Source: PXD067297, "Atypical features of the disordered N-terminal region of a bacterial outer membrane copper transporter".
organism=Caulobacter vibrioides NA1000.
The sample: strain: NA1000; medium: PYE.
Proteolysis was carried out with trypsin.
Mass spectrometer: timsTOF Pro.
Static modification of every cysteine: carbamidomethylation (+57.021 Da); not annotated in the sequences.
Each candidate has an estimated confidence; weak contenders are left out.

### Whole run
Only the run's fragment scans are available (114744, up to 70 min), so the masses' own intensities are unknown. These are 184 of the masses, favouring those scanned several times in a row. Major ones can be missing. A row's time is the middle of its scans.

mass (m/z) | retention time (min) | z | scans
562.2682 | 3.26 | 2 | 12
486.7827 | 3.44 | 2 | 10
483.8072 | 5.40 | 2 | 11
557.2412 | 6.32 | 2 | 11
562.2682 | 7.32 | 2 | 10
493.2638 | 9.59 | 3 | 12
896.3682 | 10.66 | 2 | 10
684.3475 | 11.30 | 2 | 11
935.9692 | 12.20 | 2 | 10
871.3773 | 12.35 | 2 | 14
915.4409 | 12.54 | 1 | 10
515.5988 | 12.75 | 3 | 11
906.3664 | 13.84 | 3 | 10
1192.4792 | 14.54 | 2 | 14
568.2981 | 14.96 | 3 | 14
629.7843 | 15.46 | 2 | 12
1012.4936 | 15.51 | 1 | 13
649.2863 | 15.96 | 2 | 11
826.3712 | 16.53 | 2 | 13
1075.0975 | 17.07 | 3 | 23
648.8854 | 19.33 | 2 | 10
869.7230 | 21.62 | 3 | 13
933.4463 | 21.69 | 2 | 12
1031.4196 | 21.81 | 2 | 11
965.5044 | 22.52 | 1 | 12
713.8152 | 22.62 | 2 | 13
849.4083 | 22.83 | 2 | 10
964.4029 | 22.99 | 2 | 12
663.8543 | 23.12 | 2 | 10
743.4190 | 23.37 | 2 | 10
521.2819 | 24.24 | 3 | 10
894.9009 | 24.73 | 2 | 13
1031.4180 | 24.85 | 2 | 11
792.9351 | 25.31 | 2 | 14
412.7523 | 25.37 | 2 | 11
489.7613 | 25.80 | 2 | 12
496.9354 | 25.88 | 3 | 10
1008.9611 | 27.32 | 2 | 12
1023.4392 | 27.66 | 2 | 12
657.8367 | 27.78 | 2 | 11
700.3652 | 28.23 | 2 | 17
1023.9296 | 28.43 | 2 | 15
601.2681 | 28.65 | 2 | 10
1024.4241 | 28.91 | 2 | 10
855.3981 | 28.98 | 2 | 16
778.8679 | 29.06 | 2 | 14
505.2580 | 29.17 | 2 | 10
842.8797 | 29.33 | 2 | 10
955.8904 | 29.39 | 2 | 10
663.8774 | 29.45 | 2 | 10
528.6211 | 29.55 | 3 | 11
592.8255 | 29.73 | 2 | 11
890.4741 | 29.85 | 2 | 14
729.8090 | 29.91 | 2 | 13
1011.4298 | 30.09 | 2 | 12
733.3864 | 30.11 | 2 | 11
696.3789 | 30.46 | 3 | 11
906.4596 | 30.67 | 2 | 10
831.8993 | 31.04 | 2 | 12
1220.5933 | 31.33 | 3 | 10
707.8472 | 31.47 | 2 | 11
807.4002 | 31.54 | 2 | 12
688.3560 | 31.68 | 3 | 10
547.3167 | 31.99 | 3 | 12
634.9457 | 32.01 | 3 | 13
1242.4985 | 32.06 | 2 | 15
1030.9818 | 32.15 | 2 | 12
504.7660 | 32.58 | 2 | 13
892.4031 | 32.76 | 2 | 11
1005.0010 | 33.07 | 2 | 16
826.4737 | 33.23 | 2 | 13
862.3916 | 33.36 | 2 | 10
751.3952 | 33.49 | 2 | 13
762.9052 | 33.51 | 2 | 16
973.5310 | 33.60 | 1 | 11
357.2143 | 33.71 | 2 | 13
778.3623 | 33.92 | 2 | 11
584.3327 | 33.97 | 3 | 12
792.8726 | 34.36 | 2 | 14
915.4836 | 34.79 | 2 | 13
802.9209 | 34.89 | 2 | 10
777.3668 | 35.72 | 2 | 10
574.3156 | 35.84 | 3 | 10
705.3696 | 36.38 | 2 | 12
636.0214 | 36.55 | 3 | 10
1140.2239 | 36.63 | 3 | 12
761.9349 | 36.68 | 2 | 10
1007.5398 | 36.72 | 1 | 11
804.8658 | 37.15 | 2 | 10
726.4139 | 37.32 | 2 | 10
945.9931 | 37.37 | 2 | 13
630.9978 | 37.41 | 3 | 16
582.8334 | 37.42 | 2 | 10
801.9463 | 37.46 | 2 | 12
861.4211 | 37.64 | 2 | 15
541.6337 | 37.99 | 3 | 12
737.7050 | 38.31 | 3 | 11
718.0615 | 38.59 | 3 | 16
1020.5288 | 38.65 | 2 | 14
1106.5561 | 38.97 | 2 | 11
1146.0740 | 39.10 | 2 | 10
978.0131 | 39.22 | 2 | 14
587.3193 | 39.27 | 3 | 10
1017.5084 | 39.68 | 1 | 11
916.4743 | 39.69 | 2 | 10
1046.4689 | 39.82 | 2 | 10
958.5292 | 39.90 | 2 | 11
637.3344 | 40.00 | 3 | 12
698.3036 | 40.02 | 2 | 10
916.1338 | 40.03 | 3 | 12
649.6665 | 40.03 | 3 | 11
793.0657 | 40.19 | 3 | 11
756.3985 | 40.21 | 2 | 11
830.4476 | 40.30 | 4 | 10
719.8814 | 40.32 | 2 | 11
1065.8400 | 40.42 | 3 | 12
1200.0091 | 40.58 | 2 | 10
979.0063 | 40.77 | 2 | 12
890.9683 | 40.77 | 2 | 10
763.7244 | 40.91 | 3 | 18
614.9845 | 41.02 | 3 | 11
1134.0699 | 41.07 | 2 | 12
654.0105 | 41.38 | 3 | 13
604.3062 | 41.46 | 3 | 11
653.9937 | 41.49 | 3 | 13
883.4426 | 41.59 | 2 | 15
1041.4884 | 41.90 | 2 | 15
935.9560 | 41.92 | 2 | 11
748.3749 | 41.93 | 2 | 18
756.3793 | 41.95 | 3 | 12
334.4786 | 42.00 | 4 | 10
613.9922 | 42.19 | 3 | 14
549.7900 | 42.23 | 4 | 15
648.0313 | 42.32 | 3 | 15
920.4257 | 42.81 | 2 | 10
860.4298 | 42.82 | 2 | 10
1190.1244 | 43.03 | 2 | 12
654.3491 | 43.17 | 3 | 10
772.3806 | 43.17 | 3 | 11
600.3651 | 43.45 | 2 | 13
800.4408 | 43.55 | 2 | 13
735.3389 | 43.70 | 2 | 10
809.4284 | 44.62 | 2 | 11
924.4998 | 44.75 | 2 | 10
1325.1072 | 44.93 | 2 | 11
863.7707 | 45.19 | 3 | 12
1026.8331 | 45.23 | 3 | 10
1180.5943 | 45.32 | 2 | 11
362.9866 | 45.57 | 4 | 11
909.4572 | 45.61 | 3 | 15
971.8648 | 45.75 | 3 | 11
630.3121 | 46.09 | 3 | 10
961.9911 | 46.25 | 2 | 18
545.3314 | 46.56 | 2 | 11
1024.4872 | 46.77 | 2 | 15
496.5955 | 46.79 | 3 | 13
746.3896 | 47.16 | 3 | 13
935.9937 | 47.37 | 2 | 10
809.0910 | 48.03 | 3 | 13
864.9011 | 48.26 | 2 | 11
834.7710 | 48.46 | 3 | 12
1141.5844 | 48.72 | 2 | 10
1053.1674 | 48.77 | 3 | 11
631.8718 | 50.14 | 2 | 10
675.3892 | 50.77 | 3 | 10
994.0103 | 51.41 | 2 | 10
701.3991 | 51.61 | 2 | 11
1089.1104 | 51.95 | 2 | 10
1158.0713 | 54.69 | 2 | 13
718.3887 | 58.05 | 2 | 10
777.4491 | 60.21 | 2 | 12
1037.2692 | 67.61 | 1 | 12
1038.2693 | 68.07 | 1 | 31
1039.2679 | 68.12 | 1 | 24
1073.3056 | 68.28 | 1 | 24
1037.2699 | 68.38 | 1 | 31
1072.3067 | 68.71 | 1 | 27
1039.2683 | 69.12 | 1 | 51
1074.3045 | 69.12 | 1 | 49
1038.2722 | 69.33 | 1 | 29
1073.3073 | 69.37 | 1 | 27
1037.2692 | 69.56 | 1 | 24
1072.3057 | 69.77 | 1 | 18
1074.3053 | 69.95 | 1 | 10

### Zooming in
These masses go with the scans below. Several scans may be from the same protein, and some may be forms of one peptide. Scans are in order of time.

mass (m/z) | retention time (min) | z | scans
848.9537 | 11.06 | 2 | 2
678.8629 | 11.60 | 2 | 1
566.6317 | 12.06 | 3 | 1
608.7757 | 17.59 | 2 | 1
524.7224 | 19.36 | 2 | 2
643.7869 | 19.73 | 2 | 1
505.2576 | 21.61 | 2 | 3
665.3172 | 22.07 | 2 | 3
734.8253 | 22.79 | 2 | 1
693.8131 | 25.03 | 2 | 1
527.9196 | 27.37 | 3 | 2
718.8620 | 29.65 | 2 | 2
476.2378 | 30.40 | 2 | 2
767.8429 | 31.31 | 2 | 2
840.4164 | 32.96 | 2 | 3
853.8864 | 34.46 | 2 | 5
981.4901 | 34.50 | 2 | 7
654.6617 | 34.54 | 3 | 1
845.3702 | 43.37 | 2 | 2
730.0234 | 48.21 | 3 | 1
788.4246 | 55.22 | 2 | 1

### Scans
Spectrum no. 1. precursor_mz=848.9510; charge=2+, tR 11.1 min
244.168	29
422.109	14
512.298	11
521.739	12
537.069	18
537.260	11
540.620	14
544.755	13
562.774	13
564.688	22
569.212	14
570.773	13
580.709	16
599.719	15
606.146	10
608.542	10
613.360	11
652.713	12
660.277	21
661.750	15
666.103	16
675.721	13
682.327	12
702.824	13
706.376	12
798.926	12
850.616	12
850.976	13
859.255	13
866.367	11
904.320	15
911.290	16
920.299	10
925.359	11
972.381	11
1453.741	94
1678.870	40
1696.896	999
Leading candidate: TAANNKGPTVVERDPK
Estimated confidence: 0.60
Alternative assignments: -
Ions assigned:
244.168 → y2
613.360 → y11^2+
1453.741 → b14
1696.896 → parent

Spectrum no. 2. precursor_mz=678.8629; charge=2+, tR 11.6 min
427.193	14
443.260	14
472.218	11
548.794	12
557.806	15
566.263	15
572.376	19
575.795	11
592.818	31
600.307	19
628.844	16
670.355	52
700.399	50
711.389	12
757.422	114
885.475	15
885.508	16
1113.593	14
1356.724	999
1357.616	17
Leading candidate: TAANNKGPTVVER
Estimated confidence: 0.90
Alternative assignments: -
Ions assigned:
700.399 → y6
757.422 → y7
885.508 → y8
443.260 → y8^2+
1113.593 → y10
592.818 → y11^2+
472.218 → b5
600.307 → b6
548.794 → y10-NH3^2+
670.355 → parent-NH3^2+
1356.724 → parent

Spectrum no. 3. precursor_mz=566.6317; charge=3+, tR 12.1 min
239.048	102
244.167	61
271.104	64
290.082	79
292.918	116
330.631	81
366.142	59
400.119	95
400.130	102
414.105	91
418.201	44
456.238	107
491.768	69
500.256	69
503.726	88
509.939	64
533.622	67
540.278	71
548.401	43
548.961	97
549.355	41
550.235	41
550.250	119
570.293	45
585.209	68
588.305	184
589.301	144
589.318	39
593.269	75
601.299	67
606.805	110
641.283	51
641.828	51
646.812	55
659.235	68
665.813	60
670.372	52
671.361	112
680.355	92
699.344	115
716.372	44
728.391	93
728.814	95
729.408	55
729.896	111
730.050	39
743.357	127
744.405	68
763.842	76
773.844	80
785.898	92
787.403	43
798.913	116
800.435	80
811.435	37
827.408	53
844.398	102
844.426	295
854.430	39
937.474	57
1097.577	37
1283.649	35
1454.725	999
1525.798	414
Leading candidate: unidentified

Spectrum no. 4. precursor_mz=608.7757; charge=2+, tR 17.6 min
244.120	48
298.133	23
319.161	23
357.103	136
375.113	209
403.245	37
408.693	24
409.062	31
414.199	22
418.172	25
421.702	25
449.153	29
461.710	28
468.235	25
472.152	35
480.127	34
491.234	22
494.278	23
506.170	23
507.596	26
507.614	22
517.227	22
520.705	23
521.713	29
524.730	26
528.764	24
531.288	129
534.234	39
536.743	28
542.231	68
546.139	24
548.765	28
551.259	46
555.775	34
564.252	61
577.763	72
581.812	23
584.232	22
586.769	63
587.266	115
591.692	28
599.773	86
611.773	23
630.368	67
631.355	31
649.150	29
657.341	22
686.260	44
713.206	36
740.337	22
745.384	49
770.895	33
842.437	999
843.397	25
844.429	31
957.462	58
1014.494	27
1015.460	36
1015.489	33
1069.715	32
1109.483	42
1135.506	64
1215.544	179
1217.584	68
Leading candidate: DSGDPDVEAGVR
Estimated confidence: 0.99
Alternative assignments: -
Ions assigned:
531.288 → y5
630.368 → y6
745.384 → y7
842.437 → y8
957.462 → y9
1014.494 → y10
551.259 → y11^2+
375.113 → b4
686.260 → b7
357.103 → b4-H2O
599.773 → parent-H2O^2+
1015.489 → y10 isotope

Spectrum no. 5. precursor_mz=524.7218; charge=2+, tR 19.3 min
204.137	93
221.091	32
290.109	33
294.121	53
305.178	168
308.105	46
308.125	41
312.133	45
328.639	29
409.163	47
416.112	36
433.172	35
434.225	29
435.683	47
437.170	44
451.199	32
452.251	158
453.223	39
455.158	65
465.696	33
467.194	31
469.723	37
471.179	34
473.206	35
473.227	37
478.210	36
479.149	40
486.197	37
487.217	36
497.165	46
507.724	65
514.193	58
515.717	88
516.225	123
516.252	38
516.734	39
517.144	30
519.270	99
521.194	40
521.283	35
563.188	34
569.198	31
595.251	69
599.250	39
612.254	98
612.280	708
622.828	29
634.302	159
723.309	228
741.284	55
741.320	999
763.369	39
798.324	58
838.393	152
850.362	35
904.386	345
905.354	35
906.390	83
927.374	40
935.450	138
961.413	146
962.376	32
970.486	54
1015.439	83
Leading candidate: SGYECFTGK
Estimated confidence: 0.99
Alternative assignments: -
Ions assigned:
204.137 → y2
305.178 → y3
452.251 → y4
612.280 → y5
741.320 → y6
904.386 → y7
961.413 → y8
308.125 → b3
437.170 → b4
595.251 → y5-NH3
723.309 → y6-H2O
290.109 → b3-H2O
515.717 → parent-H2O^2+
221.091 → GY internal
308.105 → CF internal

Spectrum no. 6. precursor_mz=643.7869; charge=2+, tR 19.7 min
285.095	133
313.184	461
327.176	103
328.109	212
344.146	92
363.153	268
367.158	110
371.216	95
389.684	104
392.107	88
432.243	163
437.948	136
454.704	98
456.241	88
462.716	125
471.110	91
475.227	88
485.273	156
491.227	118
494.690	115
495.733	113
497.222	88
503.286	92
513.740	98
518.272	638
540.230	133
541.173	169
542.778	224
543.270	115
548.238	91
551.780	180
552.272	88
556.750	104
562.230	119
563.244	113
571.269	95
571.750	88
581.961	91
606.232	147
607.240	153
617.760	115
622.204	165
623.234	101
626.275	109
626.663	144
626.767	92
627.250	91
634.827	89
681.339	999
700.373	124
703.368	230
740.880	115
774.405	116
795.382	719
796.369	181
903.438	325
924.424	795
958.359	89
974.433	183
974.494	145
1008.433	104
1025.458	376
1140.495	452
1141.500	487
Leading candidate: VRDFYNETDQ
Estimated confidence: 0.99
Alternative assignments: -
Ions assigned:
363.153 → y3
606.232 → y5
518.272 → b4
681.339 → b5
795.382 → b6
924.424 → b7
462.716 → b7^2+
1140.495 → b9
389.684 → b6-NH3^2+
1141.500 → b9 isotope

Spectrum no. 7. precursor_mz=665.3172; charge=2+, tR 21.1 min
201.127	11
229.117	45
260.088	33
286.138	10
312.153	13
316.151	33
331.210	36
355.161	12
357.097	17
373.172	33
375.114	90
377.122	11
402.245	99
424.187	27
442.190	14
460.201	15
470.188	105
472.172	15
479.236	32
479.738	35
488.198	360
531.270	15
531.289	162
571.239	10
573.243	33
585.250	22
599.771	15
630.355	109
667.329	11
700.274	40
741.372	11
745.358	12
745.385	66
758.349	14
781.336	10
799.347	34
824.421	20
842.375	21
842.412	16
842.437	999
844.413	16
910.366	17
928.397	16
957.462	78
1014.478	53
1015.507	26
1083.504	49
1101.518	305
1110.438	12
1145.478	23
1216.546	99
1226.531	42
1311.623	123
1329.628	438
Against scan 4, this peptide measures about 113.08 Da heavier. Recurring here: that scan's y5, y6, y7, y8, y9 and y10. Shifted by that mass: scan 4's b4 to 488.198 (b5 here), b7 to 799.347 (b8 here).
Leading candidate: LDSGDPDVEAGVR
Estimated confidence: 0.99
Alternative assignments: -
Ions assigned:
331.210 → y3
402.245 → y4
531.289 → y5
630.355 → y6
745.385 → y7
842.437 → y8
957.462 → y9
479.236 → y9^2+
1014.478 → y10
1101.518 → y11
1216.546 → y12
229.117 → b2
316.151 → b3
373.172 → b4
488.198 → b5
585.250 → b6
700.274 → b7
799.347 → b8
928.397 → b9
824.421 → y8-H2O
1083.504 → y11-H2O
599.771 → y12-H2O^2+
355.161 → b4-H2O
470.188 → b5-H2O
781.336 → b8-H2O
910.366 → b9-H2O
201.127 → a2
460.201 → a5
1329.628 → parent
260.088 → DSG internal
312.153 → PDV internal
375.114 → DSGD internal
479.738 → y9^2+ isotope

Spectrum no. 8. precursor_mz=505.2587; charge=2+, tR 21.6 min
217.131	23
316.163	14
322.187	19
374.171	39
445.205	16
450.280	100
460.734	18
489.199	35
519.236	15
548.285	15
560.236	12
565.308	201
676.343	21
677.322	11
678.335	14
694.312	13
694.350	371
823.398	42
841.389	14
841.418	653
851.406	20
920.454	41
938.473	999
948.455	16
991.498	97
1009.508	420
Leading candidate: APFEDKFR
Estimated confidence: 0.99
Alternative assignments: -
Ions assigned:
322.187 → y2
450.280 → y3
565.308 → y4
694.350 → y5
841.418 → y6
938.473 → y7
316.163 → b3
445.205 → b4
560.236 → b5
548.285 → y4-NH3
676.343 → y5-H2O
677.322 → y5-NH3
823.398 → y6-H2O
920.454 → y7-H2O
460.734 → y7-H2O^2+
1009.508 → parent
374.171 → PFE internal
489.199 → PFED internal

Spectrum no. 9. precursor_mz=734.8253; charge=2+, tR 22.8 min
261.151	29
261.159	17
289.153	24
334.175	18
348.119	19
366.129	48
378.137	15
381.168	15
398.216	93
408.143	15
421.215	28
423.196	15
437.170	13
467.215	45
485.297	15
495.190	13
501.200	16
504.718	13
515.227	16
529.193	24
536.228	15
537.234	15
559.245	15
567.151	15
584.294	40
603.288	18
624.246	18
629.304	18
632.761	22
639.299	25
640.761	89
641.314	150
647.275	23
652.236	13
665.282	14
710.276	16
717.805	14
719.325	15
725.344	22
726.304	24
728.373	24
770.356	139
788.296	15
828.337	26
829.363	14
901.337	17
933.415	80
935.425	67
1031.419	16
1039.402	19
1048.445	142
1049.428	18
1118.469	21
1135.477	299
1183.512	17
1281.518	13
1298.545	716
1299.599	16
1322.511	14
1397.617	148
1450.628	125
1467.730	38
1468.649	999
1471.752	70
Leading candidate: AVYSDYEGWHNK
Estimated confidence: 0.99
Alternative assignments: -
Ions assigned:
261.159 → y2
398.216 → y3
584.294 → y4
641.314 → y5
770.356 → y6
933.415 → y7
467.215 → y7^2+
1048.445 → y8
1135.477 → y9
1298.545 → y10
1397.617 → y11
334.175 → b3
421.215 → b4
536.228 → b5
828.337 → b7
1031.419 → y8-NH3
1118.469 → y9-NH3
559.245 → y9-H2O^2+
1281.518 → y10-NH3
640.761 → y10-H2O^2+
726.304 → parent-NH3^2+
1468.649 → parent
348.119 → YSD-H2O internal
366.129 → YSD internal
381.168 → GWH internal
529.193 → YSDY internal

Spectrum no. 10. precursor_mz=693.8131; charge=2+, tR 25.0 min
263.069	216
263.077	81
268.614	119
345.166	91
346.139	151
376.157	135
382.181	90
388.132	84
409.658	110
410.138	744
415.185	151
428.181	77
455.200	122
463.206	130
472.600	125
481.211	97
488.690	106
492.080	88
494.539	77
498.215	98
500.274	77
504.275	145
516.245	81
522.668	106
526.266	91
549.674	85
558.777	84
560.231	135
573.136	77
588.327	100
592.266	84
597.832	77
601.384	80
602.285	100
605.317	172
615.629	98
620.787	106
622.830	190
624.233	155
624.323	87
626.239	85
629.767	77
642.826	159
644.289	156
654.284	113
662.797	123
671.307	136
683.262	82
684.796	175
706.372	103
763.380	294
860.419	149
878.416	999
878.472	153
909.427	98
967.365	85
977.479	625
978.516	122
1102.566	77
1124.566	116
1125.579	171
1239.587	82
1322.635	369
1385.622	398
Leading candidate: M(ox)DFVDGTTETVR
Estimated confidence: 0.99
Alternative assignments: -
Ions assigned:
504.275 → y4
605.317 → y5
706.372 → y6
763.380 → y7
878.416 → y8
977.479 → y9
1124.566 → y10
1239.587 → y11
263.069 → b2
410.138 → b3
624.233 → b5
860.419 → y8-H2O
346.139 → b3-CH4SO
560.231 → b5-CH4SO
684.796 → parent-H2O^2+

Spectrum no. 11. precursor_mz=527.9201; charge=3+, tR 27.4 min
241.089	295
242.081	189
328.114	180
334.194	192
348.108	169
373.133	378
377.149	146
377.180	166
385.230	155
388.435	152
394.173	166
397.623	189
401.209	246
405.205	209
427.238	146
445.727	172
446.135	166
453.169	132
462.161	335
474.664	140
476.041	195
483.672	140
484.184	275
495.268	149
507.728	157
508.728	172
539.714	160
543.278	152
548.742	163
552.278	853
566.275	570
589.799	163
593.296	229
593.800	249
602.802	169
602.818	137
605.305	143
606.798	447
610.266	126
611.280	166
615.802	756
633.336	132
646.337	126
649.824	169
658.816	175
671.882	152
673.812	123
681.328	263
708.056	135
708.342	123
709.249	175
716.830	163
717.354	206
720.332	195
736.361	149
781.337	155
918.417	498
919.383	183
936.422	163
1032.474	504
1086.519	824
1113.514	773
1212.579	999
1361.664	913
Leading candidate: QEDPKAEHPVVMAM
Estimated confidence: 0.30
Alternative assignments: -
Ions assigned:
605.305 → y11^2+
373.133 → b3
1032.474 → b9
566.275 → b10^2+
615.802 → b11^2+
1361.664 → b12
681.328 → b12^2+
453.169 → b4-NH3
781.337 → b7-NH3
507.728 → b9-H2O^2+
1113.514 → b10-H2O
1212.579 → b11-H2O
606.798 → b11-H2O^2+
708.342 → b13-NH3^2+
427.238 → PVVM internal

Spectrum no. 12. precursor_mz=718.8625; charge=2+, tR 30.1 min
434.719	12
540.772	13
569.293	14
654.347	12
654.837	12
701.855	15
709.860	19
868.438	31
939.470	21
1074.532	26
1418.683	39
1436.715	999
Leading candidate: EARPLWDAYSTK
Estimated confidence: 0.90
Alternative assignments: -
Ions assigned:
569.293 → y5
540.772 → y9^2+
654.347 → y11^2+
868.438 → b7
434.719 → b7^2+
939.470 → b8
709.860 → parent-H2O^2+
1436.715 → parent

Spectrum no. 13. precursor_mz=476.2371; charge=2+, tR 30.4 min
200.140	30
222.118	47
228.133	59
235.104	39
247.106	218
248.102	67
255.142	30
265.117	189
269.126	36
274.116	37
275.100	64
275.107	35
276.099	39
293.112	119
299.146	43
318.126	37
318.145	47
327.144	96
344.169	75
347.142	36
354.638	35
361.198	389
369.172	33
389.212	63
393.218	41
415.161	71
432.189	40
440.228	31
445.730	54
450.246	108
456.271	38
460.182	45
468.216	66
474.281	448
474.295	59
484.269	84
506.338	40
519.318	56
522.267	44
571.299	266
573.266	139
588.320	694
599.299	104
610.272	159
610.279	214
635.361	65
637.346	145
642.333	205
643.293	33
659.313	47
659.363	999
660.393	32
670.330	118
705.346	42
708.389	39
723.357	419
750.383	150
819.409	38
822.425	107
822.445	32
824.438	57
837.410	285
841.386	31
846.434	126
Leading candidate: EYANLWR
Estimated confidence: 0.99
Alternative assignments: -
Ions assigned:
361.198 → y2
474.281 → y3
588.320 → y4
659.363 → y5
822.425 → y6
293.112 → b2
344.169 → y2-NH3
456.271 → y3-H2O
571.299 → y4-NH3
642.333 → y5-NH3
275.100 → b2-H2O
460.182 → b4-H2O
573.266 → b5-H2O
265.117 → a2
200.140 → NL-CO internal
228.133 → NL internal

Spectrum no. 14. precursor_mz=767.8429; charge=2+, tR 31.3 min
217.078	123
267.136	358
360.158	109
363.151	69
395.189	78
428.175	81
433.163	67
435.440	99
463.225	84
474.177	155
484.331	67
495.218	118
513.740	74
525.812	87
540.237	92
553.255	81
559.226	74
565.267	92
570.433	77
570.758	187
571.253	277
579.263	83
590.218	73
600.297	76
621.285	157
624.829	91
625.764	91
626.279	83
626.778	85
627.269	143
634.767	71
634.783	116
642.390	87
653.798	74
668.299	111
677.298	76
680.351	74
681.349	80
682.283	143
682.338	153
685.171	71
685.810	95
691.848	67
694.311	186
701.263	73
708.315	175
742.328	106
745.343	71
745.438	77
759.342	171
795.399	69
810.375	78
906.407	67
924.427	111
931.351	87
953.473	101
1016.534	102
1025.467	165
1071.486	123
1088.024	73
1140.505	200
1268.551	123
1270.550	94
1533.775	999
Leading candidate: VRDFYNETDQFT
Estimated confidence: 0.75
Alternative assignments: -
Ions assigned:
267.136 → y2
395.189 → y3
924.427 → b7
1025.467 → b8
1140.505 → b9
570.758 → b9^2+
1268.551 → b10
634.783 → b10^2+
708.315 → b11^2+
906.407 → b7-H2O
625.764 → b10-H2O^2+
626.279 → b10-NH3^2+
759.342 → parent-NH3^2+
626.778 → b10-NH3^2+ isotope

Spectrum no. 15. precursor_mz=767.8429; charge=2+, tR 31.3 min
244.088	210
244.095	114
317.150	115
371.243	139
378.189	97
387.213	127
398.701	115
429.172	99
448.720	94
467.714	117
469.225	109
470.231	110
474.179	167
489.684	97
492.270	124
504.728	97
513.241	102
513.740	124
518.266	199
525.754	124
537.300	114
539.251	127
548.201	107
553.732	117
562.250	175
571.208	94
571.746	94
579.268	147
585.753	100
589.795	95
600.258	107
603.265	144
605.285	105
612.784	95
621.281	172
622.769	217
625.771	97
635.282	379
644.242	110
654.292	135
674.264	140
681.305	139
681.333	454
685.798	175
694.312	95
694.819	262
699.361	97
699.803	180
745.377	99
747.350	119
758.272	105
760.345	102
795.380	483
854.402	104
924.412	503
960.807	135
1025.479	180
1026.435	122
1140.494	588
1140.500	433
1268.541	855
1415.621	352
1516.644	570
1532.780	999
Against scan 6, the neutral mass is about 248.11 Da heavier. Shared peaks include scan 6's b4, b5, b6, b7 and b9.
Leading candidate: VRDFYNETDQFT
Estimated confidence: 0.99
Alternative assignments: -
Ions assigned:
518.266 → b4
681.333 → b5
795.380 → b6
924.412 → b7
1025.479 → b8
513.241 → b8^2+
1140.494 → b9
1268.541 → b10
1415.621 → b11
504.728 → b8-NH3^2+
625.771 → b10-H2O^2+
699.803 → b11-NH3^2+
474.179 → ETDQ internal
513.740 → b8^2+ isotope

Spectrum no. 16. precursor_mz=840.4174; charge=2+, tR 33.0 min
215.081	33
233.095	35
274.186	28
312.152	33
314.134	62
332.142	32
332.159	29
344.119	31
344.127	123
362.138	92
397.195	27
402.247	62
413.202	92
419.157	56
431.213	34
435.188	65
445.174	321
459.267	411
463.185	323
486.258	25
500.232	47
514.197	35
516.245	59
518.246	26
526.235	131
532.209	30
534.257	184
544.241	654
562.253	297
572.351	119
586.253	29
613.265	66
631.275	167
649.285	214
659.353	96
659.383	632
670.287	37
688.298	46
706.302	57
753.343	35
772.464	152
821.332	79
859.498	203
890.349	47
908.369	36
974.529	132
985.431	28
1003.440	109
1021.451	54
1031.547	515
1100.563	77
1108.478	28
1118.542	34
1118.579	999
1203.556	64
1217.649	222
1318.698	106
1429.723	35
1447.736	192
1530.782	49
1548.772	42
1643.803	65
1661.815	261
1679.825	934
Leading candidate: MTETVSGDSISLGQVR
Estimated confidence: 0.99
Alternative assignments: -
Ions assigned:
274.186 → y2
402.247 → y3
459.267 → y4
572.351 → y5
659.383 → y6
772.464 → y7
859.498 → y8
974.529 → y9
1031.547 → y10
1118.579 → y11
1217.649 → y12
1318.698 → y13
1447.736 → y14
1548.772 → y15
233.095 → b2
362.138 → b3
463.185 → b4
562.253 → b5
649.285 → b6
706.302 → b7
821.332 → b8
908.369 → b9
1021.451 → b10
1108.478 → b11
1100.563 → y11-H2O
1429.723 → y14-H2O
1530.782 → y15-H2O
215.081 → b2-H2O
344.127 → b3-H2O
445.174 → b4-H2O
544.241 → b5-H2O
631.275 → b6-H2O
688.298 → b7-H2O
890.349 → b9-H2O
1003.440 → b10-H2O
1203.556 → b12-H2O
435.188 → a4
534.257 → a5
1679.825 → parent
314.134 → TET-H2O internal
332.142 → TET internal
431.213 → TETV internal

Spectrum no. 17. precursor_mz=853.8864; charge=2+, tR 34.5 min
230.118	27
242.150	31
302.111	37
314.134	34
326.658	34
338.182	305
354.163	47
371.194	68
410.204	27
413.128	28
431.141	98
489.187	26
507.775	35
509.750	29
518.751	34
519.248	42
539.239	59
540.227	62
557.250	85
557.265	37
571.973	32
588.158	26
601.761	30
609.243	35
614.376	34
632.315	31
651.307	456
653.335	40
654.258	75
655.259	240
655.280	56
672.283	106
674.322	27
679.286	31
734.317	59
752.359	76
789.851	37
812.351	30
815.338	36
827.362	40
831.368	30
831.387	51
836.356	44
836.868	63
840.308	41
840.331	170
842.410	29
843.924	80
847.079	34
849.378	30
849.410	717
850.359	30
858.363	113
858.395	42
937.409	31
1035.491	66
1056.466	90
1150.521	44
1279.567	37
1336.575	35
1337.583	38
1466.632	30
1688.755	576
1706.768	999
Leading candidate: QLEGEDWPTPTDYR
Estimated confidence: 0.99
Alternative assignments: -
Ions assigned:
338.182 → y2
651.307 → y5
752.359 → y6
849.410 → y7
1035.491 → y8
1150.521 → y9
1279.567 → y10
1336.575 → y11
789.851 → y13^2+
242.150 → b2
371.194 → b3
557.250 → b5
672.283 → b6
858.363 → b7
1056.466 → b9
831.387 → y7-H2O
354.163 → b3-NH3
410.204 → b4-H2O
539.239 → b5-H2O
540.227 → b5-NH3
655.259 → b6-NH3
937.409 → b8-H2O
1706.768 → parent
314.134 → PTD internal
431.141 → EGED internal
1337.583 → y11 isotope

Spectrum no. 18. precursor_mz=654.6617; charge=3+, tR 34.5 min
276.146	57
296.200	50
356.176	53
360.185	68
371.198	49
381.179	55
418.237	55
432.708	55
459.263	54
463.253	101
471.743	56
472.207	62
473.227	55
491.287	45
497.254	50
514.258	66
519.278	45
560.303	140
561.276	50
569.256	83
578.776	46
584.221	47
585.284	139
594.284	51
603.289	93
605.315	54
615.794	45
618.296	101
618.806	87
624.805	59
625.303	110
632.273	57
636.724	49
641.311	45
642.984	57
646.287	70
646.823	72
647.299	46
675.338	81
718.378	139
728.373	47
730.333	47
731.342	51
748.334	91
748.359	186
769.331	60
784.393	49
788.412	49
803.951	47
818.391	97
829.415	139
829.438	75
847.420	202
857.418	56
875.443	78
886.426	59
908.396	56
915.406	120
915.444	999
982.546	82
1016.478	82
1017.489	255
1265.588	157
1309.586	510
Leading candidate: TASEPVYVVTPEEAAAAEK
Estimated confidence: 0.90
Alternative assignments: -
Ions assigned:
418.237 → y4
560.303 → y6
818.391 → y8
915.444 → y9
1016.478 → y10
585.284 → b6
748.359 → b7
847.420 → b8
886.426 → y17-H2O^2+
730.333 → b7-H2O
829.415 → b8-H2O
459.263 → PVYV internal
463.253 → YVVT internal
569.256 → PEEAAA internal

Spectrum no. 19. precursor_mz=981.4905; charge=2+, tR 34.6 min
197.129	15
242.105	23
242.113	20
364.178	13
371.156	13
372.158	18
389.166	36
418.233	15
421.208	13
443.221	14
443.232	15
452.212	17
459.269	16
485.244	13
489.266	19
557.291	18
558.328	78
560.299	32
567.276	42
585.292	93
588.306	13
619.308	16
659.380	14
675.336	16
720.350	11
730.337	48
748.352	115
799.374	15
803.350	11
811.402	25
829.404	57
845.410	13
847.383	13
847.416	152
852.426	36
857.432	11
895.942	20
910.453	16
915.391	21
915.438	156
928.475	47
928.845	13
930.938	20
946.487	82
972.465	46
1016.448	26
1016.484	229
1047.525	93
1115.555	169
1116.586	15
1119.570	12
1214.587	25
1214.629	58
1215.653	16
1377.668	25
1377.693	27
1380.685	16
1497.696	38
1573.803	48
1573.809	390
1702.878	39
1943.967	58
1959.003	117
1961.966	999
Same neutral mass as scan 18, at another charge and at about the same time. Shared peaks include that scan's b6, b7, b8, y4, y6, y9 and y10.
Leading candidate: TASEPVYVVTPEEAAAAEK
Estimated confidence: 0.99
Alternative assignments: -
Ions assigned:
418.233 → y4
489.266 → y5
560.299 → y6
915.438 → y9
1016.484 → y10
1115.555 → y11
1214.629 → y12
1377.693 → y13
1573.809 → y15
1702.878 → y16
389.166 → b4
585.292 → b6
748.352 → b7
847.416 → b8
946.487 → b9
1047.525 → b10
242.113 → b3-H2O
371.156 → b4-H2O
567.276 → b6-H2O
730.337 → b7-H2O
829.404 → b8-H2O
928.475 → b9-H2O
557.291 → a6
720.350 → a7
972.465 → parent-H2O^2+
1961.966 → parent
197.129 → PV internal
558.328 → PVYVV internal
659.380 → PVYVVT internal

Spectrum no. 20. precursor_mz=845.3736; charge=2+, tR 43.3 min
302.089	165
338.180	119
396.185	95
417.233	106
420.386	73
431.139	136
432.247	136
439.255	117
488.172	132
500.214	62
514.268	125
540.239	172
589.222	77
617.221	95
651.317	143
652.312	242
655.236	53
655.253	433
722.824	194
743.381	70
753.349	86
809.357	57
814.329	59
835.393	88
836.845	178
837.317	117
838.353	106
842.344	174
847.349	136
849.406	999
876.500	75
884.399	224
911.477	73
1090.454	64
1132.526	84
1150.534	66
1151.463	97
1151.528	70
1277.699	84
Relative to scan 17, this peptide measures about 17.03 Da lighter. The peaks in common include scan 17's y2, y5, y7 and y9. Shifted by that mass: that scan's b6 to 655.253.
Leading candidate: (pyro)-QLEGEDWPTPTDYR
Estimated confidence: 0.90
Alternative assignments: -
Ions assigned:
338.180 → y2
651.317 → y5
849.406 → y7
1150.534 → y9
540.239 → b5
655.253 → b6
1132.526 → y9-H2O
836.845 → parent-NH3^2+
431.139 → EGED internal
500.214 → DWPT internal
1151.528 → y9 isotope

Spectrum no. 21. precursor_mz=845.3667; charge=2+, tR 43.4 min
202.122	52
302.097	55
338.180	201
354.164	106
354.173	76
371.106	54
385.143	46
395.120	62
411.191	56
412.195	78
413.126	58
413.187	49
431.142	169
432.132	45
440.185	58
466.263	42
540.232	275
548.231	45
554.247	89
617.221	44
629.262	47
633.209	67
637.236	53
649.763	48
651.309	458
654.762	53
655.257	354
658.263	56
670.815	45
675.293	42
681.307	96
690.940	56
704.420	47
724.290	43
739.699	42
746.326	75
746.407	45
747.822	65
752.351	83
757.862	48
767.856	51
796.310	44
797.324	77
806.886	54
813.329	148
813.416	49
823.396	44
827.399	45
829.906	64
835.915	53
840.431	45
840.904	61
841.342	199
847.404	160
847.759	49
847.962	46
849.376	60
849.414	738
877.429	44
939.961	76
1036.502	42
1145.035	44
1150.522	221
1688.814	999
Same precursor as scan 20 and at about the same time. Shared peaks include scan 20's b5, b6, y2, y5, y7 and y9.
Leading candidate: (pyro)-QLEGEDWPTPTDYR
Estimated confidence: 0.90
Alternative assignments: -
Ions assigned:
338.180 → y2
554.247 → y4
651.309 → y5
752.351 → y6
849.414 → y7
1150.522 → y9
354.164 → b3
411.191 → b4
540.232 → b5
655.257 → b6
841.342 → b7
637.236 → b6-H2O
302.097 → GED internal
431.142 → EGED internal

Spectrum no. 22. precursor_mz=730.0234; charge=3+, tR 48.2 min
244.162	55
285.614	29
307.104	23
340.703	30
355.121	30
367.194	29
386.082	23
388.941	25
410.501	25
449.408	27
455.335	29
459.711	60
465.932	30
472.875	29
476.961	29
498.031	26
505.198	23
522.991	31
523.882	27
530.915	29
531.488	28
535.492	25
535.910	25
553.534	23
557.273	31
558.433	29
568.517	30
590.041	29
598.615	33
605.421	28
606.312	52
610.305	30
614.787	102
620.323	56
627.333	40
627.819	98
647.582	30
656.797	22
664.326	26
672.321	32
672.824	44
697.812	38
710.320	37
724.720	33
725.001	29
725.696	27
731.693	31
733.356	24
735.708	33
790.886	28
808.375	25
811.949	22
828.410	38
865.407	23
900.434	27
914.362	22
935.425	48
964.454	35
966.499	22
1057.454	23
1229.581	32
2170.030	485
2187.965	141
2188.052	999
Leading candidate: QEDPKAEHPVVMAMSFFPK
Estimated confidence: 0.60
Alternative assignments: -
Ions assigned:
244.162 → y2
627.333 → y11^2+
935.425 → b8
355.121 → b3-H2O
557.273 → b10-H2O^2+
672.321 → b12-H2O^2+
672.824 → b12-NH3^2+
964.454 → b17-NH3^2+
2188.052 → parent

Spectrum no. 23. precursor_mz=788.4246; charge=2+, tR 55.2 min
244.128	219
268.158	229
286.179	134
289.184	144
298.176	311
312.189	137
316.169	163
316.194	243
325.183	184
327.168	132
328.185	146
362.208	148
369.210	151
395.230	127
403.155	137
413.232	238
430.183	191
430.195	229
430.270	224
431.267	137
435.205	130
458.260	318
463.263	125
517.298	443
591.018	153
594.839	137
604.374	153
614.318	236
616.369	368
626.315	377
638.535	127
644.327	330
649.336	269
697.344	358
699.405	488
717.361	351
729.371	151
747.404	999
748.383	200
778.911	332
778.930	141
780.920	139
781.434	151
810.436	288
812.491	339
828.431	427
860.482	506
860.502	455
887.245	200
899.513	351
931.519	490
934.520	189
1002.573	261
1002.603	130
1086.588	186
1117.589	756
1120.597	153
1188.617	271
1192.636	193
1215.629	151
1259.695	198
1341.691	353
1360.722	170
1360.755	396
Leading candidate: FTIEWSLPLVENK
Estimated confidence: 0.85
Alternative assignments: -
Ions assigned:
699.405 → y6
812.491 → y7
899.513 → y8
362.208 → b3
244.128 → y2-NH3

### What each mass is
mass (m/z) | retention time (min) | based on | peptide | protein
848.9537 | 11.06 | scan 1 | TAANNKGPTVVERDPK (uncertain) | Membrane alanine aminopeptidase (A0A0H3C5Y0), if the peptide is right
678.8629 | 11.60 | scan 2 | TAANNKGPTVVER | Membrane alanine aminopeptidase (A0A0H3C5Y0)
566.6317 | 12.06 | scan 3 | unassigned | -
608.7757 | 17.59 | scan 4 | DSGDPDVEAGVR | Membrane alanine aminopeptidase (A0A0H3C5Y0)
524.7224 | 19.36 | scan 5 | SGYECFTGK | Membrane alanine aminopeptidase (A0A0H3C5Y0)
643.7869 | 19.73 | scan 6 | VRDFYNETDQ | Membrane alanine aminopeptidase (A0A0H3C5Y0)
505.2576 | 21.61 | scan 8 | APFEDKFR | Membrane alanine aminopeptidase (A0A0H3C5Y0)
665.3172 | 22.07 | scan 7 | LDSGDPDVEAGVR | Membrane alanine aminopeptidase (A0A0H3C5Y0)
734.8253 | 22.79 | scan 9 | AVYSDYEGWHNK | Membrane alanine aminopeptidase (A0A0H3C5Y0)
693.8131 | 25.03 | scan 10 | M(ox)DFVDGTTETVR | Membrane alanine aminopeptidase (A0A0H3C5Y0)
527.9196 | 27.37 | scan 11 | QEDPKAEHPVVMAM (only a guess) | Membrane alanine aminopeptidase (A0A0H3C5Y0), if the peptide is right
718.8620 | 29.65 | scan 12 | EARPLWDAYSTK | Membrane alanine aminopeptidase (A0A0H3C5Y0)
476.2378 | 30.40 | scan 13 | EYANLWR | Membrane alanine aminopeptidase (A0A0H3C5Y0)
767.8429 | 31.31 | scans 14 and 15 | VRDFYNETDQFT | Membrane alanine aminopeptidase (A0A0H3C5Y0)
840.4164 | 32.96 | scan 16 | MTETVSGDSISLGQVR | Membrane alanine aminopeptidase (A0A0H3C5Y0)
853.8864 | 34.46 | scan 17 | QLEGEDWPTPTDYR | Membrane alanine aminopeptidase (A0A0H3C5Y0)
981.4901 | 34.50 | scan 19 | TASEPVYVVTPEEAAAAEK | Membrane alanine aminopeptidase (A0A0H3C5Y0)
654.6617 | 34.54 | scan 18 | TASEPVYVVTPEEAAAAEK | Membrane alanine aminopeptidase (A0A0H3C5Y0)
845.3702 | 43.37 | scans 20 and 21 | (pyro)-QLEGEDWPTPTDYR | Membrane alanine aminopeptidase (A0A0H3C5Y0)
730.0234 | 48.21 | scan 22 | QEDPKAEHPVVMAMSFFPK (uncertain) | Membrane alanine aminopeptidase (A0A0H3C5Y0), if the peptide is right
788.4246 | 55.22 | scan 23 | FTIEWSLPLVENK | Membrane alanine aminopeptidase (A0A0H3C5Y0)

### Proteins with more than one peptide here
- Scans 2, 4, 5, 6, 7, 8, 9, 10, 12, 13, 15, 16, 17, 18, 19, 20, 21 and 23: 15 peptides of Membrane alanine aminopeptidase (CCNA_01202, A0A0H3C5Y0). These scans cover residues 35-56, 121-136, 187-199, 205-213, 231-242, 295-313, 368-379, 551-557, 604-616, 628-640, 644-655 and 704-715 of its 807 residues. Scans 1, 11, 14 and 22 may belong here too.